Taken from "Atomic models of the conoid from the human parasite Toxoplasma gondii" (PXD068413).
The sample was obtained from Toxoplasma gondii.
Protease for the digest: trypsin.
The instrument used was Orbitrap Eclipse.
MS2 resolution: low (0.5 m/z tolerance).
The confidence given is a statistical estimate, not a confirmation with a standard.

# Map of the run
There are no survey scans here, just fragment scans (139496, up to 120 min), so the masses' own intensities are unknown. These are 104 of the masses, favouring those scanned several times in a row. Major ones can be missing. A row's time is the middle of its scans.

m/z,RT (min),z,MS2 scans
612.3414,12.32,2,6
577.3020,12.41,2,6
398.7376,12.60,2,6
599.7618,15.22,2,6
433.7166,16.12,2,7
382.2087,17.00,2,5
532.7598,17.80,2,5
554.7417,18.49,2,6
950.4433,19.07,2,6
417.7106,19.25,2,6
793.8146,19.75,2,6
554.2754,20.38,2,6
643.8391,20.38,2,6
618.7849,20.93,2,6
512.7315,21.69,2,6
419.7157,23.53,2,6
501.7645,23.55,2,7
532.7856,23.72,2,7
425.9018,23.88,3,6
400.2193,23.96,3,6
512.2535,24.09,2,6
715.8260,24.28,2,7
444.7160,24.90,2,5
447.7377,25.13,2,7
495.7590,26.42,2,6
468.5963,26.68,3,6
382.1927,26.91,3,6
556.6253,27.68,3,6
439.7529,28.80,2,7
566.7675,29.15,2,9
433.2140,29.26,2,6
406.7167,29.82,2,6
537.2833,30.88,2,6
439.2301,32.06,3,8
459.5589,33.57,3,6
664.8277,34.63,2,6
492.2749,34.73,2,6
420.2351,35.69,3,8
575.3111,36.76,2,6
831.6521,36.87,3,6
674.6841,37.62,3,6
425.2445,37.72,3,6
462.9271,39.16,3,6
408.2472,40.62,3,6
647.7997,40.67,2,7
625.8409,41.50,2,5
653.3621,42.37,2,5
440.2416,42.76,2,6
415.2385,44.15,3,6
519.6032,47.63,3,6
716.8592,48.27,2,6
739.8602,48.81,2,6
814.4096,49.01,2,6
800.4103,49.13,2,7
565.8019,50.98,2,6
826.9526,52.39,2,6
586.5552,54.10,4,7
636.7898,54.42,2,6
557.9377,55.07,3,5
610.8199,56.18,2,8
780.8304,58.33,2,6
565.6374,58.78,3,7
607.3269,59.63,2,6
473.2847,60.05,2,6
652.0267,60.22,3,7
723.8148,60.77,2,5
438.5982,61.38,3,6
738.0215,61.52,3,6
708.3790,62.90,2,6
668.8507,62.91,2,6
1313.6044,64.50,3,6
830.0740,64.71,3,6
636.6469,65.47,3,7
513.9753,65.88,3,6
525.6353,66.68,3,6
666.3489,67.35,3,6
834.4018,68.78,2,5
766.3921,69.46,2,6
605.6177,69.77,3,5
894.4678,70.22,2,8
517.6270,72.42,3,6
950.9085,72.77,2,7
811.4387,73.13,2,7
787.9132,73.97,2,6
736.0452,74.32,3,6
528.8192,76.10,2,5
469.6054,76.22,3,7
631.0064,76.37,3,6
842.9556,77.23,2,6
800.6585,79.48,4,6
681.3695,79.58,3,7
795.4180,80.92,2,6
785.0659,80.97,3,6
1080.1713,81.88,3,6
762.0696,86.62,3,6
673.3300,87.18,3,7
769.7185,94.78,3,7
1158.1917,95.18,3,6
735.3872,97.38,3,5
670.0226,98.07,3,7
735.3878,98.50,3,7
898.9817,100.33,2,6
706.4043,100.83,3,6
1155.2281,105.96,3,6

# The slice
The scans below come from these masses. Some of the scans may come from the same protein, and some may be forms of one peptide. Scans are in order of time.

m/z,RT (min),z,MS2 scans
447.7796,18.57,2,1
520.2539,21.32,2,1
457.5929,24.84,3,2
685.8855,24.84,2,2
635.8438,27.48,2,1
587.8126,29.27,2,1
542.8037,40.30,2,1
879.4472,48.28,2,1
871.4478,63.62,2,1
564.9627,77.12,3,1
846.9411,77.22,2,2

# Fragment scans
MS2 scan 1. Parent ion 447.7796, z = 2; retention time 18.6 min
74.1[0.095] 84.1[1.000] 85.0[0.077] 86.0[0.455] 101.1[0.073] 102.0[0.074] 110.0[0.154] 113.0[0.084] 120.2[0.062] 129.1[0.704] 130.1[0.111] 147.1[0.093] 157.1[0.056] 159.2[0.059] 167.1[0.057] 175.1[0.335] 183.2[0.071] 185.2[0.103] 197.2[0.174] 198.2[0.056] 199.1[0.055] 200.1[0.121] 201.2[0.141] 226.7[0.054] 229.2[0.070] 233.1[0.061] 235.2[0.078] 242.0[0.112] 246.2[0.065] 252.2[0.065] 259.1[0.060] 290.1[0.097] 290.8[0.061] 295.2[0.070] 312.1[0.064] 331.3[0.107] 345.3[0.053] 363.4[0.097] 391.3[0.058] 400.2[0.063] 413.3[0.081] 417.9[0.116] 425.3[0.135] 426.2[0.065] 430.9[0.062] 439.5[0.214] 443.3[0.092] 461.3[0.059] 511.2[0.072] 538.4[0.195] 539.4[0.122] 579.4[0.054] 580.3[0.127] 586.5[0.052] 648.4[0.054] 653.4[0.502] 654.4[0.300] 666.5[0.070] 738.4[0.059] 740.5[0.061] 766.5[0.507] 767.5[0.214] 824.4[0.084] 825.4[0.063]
Annotated peaks: 766.5 -> y6, 653.4 -> y5, 86.0 -> immonium L/I, 175.1 -> y1, 767.5 -> y6 iso1, 538.4 -> y4, 110.0 -> immonium H, 425.3 -> y3, 101.1 -> a1, 295.2 -> y2-NH3, 312.1 -> y2, 157.1 -> y1-H2O
Possible peptides:
  KLDLLHR	99%

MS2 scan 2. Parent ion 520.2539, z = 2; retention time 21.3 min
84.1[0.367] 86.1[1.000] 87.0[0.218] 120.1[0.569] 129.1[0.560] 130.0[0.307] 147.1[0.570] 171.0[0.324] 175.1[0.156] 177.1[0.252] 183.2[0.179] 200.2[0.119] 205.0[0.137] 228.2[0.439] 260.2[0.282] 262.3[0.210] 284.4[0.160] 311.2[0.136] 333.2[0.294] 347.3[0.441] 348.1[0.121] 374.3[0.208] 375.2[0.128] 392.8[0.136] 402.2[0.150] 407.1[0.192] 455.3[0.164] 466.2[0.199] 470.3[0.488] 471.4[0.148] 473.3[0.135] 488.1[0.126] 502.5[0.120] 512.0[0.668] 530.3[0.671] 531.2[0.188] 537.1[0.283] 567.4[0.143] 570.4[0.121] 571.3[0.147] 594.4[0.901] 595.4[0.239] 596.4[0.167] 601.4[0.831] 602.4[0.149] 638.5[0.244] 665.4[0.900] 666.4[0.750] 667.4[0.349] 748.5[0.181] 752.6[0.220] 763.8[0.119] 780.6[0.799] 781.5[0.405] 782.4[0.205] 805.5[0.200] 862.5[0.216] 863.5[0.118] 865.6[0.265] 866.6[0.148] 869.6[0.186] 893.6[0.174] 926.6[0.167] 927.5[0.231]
Annotated peaks: 594.4 -> y6, 665.4 -> y7, 120.1 -> immonium F, 347.3 -> a4, 228.2 -> b3, 171.0 -> b2, 333.2 -> y7^2, 865.6 -> b10, 595.4 -> y6 iso1, 466.2 -> y4, 869.6 -> y9, 926.6 -> y10, 175.1 -> y1, 866.6 -> b10 iso1, 200.2 -> a3
Possible peptides:
  LGGFAGASM[Oxidation]GR	99%

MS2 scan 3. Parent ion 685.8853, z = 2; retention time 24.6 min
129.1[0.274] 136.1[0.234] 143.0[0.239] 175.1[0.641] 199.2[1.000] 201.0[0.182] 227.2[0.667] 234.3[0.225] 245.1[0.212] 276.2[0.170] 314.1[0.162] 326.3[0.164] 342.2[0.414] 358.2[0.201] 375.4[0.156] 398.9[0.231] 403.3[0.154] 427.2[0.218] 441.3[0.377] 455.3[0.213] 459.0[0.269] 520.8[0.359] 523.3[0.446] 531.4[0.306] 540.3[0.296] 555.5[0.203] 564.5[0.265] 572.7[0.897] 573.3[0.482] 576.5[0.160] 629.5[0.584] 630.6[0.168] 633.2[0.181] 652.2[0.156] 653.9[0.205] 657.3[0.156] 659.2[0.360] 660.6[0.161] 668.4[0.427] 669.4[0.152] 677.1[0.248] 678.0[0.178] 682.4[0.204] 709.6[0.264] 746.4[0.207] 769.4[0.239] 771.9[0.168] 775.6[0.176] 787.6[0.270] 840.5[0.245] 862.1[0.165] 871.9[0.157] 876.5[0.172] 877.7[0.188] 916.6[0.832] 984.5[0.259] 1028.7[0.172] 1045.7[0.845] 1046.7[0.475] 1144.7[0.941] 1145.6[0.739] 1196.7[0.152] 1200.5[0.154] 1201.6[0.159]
Annotated peaks: 199.2 -> a2, 1144.7 -> y9, 1045.7 -> y8, 916.6 -> y7, 1145.6 -> y9 iso1, 227.2 -> b2, 175.1 -> y1, 629.5 -> y10^2, 1046.7 -> y8 iso1, 523.3 -> y8^2, 659.2 -> y5, 531.4 -> y4, 787.6 -> y6, 459.0 -> y7^2, 677.1 -> prec-H2O^2, 840.5 -> b7, 427.2 -> a4, 455.3 -> b4, 1028.7 -> y8-NH3, 326.3 -> b3, 403.3 -> y3, 1196.7 -> b10
Possible peptides:
  IIVEEQQKLDR	99%

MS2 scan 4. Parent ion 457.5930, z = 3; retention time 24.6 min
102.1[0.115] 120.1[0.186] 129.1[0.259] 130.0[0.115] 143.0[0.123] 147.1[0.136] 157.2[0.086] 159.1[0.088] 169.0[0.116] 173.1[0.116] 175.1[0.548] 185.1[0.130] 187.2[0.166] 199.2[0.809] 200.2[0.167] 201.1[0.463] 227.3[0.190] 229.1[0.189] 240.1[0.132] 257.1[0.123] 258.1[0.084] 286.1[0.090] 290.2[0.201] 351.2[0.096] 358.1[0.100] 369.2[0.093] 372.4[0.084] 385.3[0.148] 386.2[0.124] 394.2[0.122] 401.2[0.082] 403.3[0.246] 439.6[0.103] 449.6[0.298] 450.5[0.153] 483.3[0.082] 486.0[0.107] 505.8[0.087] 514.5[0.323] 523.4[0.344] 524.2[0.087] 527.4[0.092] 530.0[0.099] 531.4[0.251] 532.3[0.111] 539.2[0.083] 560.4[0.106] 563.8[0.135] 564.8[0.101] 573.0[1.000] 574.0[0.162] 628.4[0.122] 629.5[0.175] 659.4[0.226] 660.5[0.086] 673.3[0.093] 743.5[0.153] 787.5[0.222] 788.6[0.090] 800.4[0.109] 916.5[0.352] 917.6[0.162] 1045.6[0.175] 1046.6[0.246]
The same neutral mass as scan 3, in a different charge state and at about the same time. Shared peaks include that scan's y3, y4, y5, y6, y7, y8, y8^2 and y10^2.
Annotated peaks: 573.0 -> y9^2, 199.2 -> a2, 175.1 -> y1, 916.5 -> y7, 523.4 -> y8^2, 514.5 -> y8-H2O^2, 531.4 -> y4, 403.3 -> y3, 659.4 -> y5, 787.5 -> y6, 290.2 -> y2, 227.3 -> b2, 629.5 -> y10^2, 1045.6 -> y8, 917.6 -> y7 iso1, 385.3 -> y3-H2O or y6-H2O^2, 532.3 -> y4 iso1, 788.6 -> y6 iso1, 157.2 -> y1-H2O, 660.5 -> y5 iso1
Possible peptides:
  IIVEEQQKLDR	99%

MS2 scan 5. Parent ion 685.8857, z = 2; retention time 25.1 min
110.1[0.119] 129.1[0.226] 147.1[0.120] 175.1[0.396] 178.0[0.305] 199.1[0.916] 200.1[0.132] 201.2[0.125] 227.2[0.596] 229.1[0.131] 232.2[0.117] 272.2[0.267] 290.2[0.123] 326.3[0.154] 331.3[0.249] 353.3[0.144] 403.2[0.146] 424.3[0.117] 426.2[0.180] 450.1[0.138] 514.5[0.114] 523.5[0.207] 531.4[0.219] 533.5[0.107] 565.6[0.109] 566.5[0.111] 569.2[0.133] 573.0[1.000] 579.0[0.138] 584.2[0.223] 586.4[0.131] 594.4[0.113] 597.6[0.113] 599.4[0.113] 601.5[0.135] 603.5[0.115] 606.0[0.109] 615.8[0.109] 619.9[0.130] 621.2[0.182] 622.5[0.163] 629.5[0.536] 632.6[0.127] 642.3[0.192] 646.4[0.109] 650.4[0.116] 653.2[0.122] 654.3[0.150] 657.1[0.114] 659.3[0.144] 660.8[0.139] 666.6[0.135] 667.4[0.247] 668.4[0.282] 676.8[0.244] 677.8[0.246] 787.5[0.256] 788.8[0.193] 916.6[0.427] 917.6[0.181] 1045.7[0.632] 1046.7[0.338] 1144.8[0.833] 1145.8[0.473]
Same neutral mass as scan 4, in a different charge state. The peaks in common include that scan's y4, y5, y6, y7, y8, y8^2, y9^2 and y10^2.
Annotated peaks: 573.0 -> y9^2, 199.1 -> a2, 1144.8 -> y9, 1045.7 -> y8, 227.2 -> b2, 629.5 -> y10^2, 1145.8 -> y9 iso1, 916.6 -> y7, 175.1 -> y1, 1046.7 -> y8 iso1, 272.2 -> y2-H2O, 787.5 -> y6, 676.8 -> prec-H2O^2, 531.4 -> y4, 523.5 -> y8^2, 917.6 -> y7 iso1, 326.3 -> b3, 403.2 -> y3, 659.3 -> y5, 290.2 -> y2
Possible peptides:
  IIVEEQQKLDR	99%

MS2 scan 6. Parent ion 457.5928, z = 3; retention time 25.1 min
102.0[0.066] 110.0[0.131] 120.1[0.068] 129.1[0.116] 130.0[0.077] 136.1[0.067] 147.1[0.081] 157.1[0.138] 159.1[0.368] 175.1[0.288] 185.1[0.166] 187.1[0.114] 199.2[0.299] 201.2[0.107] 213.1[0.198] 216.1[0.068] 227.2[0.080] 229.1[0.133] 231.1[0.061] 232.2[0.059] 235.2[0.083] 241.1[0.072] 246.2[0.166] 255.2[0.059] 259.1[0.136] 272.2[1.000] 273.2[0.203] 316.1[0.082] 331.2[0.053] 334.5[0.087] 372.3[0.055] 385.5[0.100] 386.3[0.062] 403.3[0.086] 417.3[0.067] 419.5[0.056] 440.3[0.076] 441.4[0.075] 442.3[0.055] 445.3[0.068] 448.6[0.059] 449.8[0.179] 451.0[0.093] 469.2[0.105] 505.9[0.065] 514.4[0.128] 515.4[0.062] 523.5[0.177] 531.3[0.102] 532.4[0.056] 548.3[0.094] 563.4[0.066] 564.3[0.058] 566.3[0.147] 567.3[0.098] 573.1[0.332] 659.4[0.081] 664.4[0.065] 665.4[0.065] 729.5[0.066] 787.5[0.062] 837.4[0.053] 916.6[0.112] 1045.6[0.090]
The same neutral mass as scan 5, in a different charge state and at about the same time. Shared peaks include that scan's y3, y4, y5, y6, y7, y8, y8^2 and y9^2.
Annotated peaks: 272.2 -> y2-H2O, 573.1 -> y9^2, 199.2 -> a2, 175.1 -> y1, 449.8 -> y7-H2O^2, 523.5 -> y8^2, 566.3 -> b5-H2O, 157.1 -> y1-H2O, 514.4 -> y8-H2O^2 or y4-NH3, 916.6 -> y7, 531.3 -> y4, 1045.6 -> y8, 403.3 -> y3, 659.4 -> y5, 227.2 -> b2, 787.5 -> y6
Possible peptides:
  IIVEEQQKLDR	99%

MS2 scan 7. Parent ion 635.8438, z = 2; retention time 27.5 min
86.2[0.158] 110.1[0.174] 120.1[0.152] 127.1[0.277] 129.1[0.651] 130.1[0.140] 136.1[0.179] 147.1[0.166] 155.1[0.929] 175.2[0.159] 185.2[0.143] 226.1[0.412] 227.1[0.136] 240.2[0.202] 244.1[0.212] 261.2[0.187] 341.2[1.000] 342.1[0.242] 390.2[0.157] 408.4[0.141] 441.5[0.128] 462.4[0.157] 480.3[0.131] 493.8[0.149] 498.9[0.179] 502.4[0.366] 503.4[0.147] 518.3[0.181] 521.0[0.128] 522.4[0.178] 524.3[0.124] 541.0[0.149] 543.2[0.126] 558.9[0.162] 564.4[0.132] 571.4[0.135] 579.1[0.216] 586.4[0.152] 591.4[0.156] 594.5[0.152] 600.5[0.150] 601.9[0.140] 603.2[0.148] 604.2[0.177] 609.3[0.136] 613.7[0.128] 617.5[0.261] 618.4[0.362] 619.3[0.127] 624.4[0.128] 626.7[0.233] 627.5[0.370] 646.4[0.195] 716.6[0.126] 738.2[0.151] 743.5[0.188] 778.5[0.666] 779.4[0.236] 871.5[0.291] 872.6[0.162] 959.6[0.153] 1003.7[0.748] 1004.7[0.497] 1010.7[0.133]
Annotated peaks: 341.2 -> y6^2, 155.1 -> b2, 1003.7 -> y9, 778.5 -> y7, 1004.7 -> y9 iso1, 502.4 -> y9^2, 127.1 -> a2, 779.4 -> y7 iso1, 244.1 -> y2-NH3, 240.2 -> a3, 261.2 -> y2, 558.9 -> y10^2, 86.2 -> immonium L/I, 120.1 -> immonium F, 1010.7 -> b10
Possible peptides:
  GPIPKPFTGDKN	90%

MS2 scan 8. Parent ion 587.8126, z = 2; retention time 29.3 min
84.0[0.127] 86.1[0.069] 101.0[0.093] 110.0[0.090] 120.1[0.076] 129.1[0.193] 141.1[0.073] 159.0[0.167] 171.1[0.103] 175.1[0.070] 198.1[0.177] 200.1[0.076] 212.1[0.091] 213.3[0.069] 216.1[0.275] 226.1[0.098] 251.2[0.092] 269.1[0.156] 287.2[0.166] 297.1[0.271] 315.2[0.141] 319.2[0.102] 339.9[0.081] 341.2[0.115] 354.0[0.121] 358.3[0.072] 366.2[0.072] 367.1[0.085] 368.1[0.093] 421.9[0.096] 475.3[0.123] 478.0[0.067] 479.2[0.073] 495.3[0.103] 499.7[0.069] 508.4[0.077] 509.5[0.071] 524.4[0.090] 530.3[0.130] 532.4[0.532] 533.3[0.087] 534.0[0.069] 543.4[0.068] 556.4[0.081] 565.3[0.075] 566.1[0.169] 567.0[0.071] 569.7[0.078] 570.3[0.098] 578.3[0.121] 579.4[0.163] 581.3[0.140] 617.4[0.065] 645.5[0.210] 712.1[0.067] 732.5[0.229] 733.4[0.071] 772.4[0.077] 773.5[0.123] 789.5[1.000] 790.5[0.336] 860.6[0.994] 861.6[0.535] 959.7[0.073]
Annotated peaks: 789.5 -> y9, 860.6 -> y10, 861.6 -> y10 iso1, 532.4 -> y6, 790.5 -> y9 iso1, 216.1 -> b3, 297.1 -> b4-H2O, 732.5 -> y8, 645.5 -> y7, 129.1 -> b2, 198.1 -> b3-H2O, 287.2 -> a4, 315.2 -> b4, 530.3 -> b7, 475.3 -> y5, 319.2 -> y3, 101.0 -> a2, 533.3 -> y6 iso1, 367.1 -> y8^2, 772.4 -> y9-NH3, 959.7 -> y11, 358.3 -> a5, 733.4 -> y8 iso1, 175.1 -> y1, 86.1 -> immonium L/I
Possible peptides:
  GASVAGSLGGVGSR	99%

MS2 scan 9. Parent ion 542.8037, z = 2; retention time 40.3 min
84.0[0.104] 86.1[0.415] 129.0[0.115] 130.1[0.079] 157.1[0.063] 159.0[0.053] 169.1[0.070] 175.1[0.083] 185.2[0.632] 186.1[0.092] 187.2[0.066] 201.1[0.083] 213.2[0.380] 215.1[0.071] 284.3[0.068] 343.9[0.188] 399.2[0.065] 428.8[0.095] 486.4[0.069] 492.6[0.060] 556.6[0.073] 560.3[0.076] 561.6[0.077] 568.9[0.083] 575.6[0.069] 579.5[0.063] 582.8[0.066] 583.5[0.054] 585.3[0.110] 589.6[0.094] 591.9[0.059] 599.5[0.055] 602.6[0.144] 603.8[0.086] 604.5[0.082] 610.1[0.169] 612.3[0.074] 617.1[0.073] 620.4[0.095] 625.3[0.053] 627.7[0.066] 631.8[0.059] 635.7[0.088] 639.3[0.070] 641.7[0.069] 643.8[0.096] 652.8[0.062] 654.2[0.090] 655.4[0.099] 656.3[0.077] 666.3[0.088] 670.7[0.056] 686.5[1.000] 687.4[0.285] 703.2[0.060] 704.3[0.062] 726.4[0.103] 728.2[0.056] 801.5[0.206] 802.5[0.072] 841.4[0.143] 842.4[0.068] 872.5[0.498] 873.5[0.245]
Annotated peaks: 686.5 -> y6, 185.2 -> a2, 872.5 -> y8, 86.1 -> immonium L/I, 213.2 -> b2, 687.4 -> y6 iso1, 873.5 -> y8 iso1, 801.5 -> y7, 343.9 -> y6^2, 175.1 -> y1, 802.5 -> y7 iso1, 284.3 -> b3, 157.1 -> y1-H2O
Possible peptides:
  VLADPATLER	98%

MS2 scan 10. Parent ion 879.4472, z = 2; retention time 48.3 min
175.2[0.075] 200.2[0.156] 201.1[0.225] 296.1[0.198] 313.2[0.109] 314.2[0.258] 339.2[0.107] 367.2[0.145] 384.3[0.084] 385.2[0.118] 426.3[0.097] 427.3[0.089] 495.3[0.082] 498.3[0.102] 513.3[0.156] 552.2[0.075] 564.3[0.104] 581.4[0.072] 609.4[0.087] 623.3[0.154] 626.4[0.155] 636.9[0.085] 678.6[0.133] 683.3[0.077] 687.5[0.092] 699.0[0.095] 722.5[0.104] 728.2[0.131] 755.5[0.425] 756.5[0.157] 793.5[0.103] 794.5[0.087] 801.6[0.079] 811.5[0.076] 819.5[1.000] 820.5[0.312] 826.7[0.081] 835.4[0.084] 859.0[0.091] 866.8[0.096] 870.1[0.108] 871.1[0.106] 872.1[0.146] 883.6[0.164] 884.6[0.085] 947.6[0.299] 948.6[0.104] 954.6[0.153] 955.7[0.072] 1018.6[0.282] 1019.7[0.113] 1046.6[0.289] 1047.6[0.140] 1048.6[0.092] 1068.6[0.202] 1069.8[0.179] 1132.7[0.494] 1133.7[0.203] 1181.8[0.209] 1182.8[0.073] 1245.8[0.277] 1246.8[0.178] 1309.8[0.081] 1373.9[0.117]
Annotated peaks: 819.5 -> y7, 1132.7 -> y10, 820.5 -> y7 iso1, 947.6 -> y8, 1018.6 -> y9, 1245.8 -> y11, 314.2 -> b3, 201.1 -> b2, 1133.7 -> y10 iso1, 1246.8 -> y11 iso1, 513.3 -> b5, 626.4 -> b6, 623.3 -> y5, 367.2 -> b4-H2O, 385.2 -> b4, 1373.9 -> y12, 1019.7 -> y9 iso1, 722.5 -> b7-H2O or y6, 948.6 -> y8 iso1, 793.5 -> b8-H2O, 687.5 -> y12^2, 609.4 -> b6-NH3, 495.3 -> b5-H2O, 801.6 -> y7-H2O, 811.5 -> b8, 552.2 -> y4, 175.2 -> y1
Possible peptides:
  EALAQLNAQPVAEM[Oxidation]TR	99%

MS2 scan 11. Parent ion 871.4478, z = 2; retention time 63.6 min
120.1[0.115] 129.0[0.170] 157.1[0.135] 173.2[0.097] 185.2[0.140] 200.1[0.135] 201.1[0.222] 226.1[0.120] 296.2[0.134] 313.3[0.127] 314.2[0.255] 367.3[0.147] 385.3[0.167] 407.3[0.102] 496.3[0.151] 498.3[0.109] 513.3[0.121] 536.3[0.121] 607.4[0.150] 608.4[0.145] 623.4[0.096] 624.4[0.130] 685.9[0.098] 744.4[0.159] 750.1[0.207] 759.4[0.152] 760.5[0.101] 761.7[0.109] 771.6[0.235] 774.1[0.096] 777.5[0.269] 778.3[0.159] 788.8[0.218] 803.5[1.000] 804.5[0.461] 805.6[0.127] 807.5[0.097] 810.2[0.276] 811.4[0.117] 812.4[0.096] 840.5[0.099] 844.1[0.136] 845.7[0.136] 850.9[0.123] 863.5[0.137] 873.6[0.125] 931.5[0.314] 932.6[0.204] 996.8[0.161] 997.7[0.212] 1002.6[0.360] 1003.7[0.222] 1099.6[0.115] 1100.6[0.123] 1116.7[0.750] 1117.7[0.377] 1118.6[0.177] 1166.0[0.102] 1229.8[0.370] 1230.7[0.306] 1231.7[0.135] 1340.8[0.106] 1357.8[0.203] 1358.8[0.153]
Relative to scan 10, the neutral mass is about 16.00 Da lighter. Recurring here: that scan's b2, b3, b4 and b5. Shifted by that mass: that scan's y4 to 536.3, y5 to 607.4, y7 to 803.5, y8 to 931.5, y9 to 1002.6.
Annotated peaks: 803.5 -> y7, 1116.7 -> y10, 804.5 -> y7 iso1, 1117.7 -> y10 iso1, 1229.8 -> y11, 1002.6 -> y9, 931.5 -> y8, 1230.7 -> y11 iso1, 314.2 -> b3, 771.6 -> y14^2, 201.1 -> b2, 1003.7 -> y9 iso1, 932.6 -> y8 iso1, 1357.8 -> y12, 385.3 -> b4, 1358.8 -> y12 iso1, 496.3 -> b5-NH3, 607.4 -> y5, 367.3 -> b4-H2O, 157.1 -> y1-H2O, 296.2 -> b3-H2O, 513.3 -> b5, 536.3 -> y4, 1099.6 -> y10-NH3, 1340.8 -> y12-NH3, 407.3 -> y3, 173.2 -> a2
Possible peptides:
  EALAQLNAQPVAEMTR	99%

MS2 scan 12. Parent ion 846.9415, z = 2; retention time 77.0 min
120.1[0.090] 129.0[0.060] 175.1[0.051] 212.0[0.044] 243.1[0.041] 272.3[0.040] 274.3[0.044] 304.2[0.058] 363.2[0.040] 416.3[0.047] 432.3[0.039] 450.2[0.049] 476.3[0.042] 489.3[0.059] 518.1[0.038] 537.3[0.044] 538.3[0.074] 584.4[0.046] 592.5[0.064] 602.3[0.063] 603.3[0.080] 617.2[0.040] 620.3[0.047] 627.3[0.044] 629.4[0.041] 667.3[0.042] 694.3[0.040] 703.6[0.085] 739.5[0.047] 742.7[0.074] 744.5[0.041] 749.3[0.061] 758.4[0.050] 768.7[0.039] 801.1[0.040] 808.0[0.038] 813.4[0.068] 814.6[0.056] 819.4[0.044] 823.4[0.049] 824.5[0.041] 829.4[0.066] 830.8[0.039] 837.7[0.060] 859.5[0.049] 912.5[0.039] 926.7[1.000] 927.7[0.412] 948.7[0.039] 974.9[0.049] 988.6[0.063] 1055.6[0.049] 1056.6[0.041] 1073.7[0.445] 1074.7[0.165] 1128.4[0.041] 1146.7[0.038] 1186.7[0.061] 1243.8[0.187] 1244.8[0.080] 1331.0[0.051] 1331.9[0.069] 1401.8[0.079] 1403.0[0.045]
Annotated peaks: 926.7 -> y10, 1073.7 -> y11, 927.7 -> y10 iso1, 1243.8 -> y13, 1074.7 -> y11 iso1, 120.1 -> immonium F, 603.3 -> b7-NH3, 1244.8 -> y13 iso1, 1401.8 -> y15, 602.3 -> b7-H2O, 749.3 -> b8-H2O, 1186.7 -> y12, 489.3 -> b6-H2O, 175.1 -> y1, 758.4 -> y8, 450.2 -> b5, 1055.6 -> y11-H2O, 739.5 -> a8, 416.3 -> y4, 620.3 -> b7, 1403.0 -> y15 iso1, 274.3 -> b3-H2O, 363.2 -> b4, 432.3 -> b5-H2O
Possible peptides:
  GSM[Oxidation]ASGLFPAGTIAAGLR	99%

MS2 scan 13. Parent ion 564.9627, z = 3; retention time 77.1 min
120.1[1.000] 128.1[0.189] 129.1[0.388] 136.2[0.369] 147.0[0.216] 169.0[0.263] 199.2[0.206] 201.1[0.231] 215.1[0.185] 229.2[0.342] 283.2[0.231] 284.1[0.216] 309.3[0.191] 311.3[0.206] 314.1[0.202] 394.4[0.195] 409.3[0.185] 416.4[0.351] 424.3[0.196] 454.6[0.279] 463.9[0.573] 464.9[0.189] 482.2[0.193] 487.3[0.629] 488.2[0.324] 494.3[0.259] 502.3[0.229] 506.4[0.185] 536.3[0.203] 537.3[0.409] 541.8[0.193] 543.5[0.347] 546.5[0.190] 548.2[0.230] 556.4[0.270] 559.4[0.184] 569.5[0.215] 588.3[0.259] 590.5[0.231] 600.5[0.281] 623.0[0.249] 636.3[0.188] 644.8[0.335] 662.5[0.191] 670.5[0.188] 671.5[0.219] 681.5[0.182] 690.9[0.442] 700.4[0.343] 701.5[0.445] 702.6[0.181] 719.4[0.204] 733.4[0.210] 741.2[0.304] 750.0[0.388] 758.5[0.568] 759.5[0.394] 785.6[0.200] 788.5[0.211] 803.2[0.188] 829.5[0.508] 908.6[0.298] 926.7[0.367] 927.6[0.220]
Same neutral mass as scan 12, in a different charge state and at about the same time. Recurring here: scan 12's y4, y8 and y10.
Annotated peaks: 120.1 -> immonium F, 487.3 -> y5, 463.9 -> y10^2, 758.5 -> y8, 829.5 -> y9, 701.5 -> y7, 537.3 -> y11^2, 926.7 -> y10, 416.4 -> y4, 600.5 -> y6, 927.6 -> y10 iso1, 702.6 -> y7 iso1
Possible peptides:
  GSM[Oxidation]ASGLFPAGTIAAGLR	90%

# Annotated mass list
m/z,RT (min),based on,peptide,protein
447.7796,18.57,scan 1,KLDLLHR,Uncharacterized protein (S8EZZ7)
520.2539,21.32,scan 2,LGGFAGASM[Oxidation]GR,Uncharacterized protein (S8EZZ7)
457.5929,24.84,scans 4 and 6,IIVEEQQKLDR,Uncharacterized protein (S8EZZ7)
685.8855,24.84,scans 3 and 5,IIVEEQQKLDR,Uncharacterized protein (S8EZZ7)
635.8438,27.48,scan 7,GPIPKPFTGDKN,Uncharacterized protein (S8EZZ7)
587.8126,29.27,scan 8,GASVAGSLGGVGSR,Uncharacterized protein (S8EZZ7)
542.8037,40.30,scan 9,VLADPATLER,Uncharacterized protein (S8EZZ7)
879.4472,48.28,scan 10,EALAQLNAQPVAEM[Oxidation]TR,Uncharacterized protein (S8EZZ7)
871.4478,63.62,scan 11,EALAQLNAQPVAEMTR,Uncharacterized protein (S8EZZ7)
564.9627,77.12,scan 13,GSM[Oxidation]ASGLFPAGTIAAGLR,Uncharacterized protein (S8EZZ7)
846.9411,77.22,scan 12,GSM[Oxidation]ASGLFPAGTIAAGLR,Uncharacterized protein (S8EZZ7)

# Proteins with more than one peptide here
- Scans 1, 2, 3, 4, 5, 6, 7, 8, 9, 10, 11, 12 and 13: 8 peptides of Uncharacterized protein (TGME49_289540, S8EZZ7). These scans cover residues 614-629, 658-664, 668-677, 823-833, 867-909 and 926-937 of its 937 residues.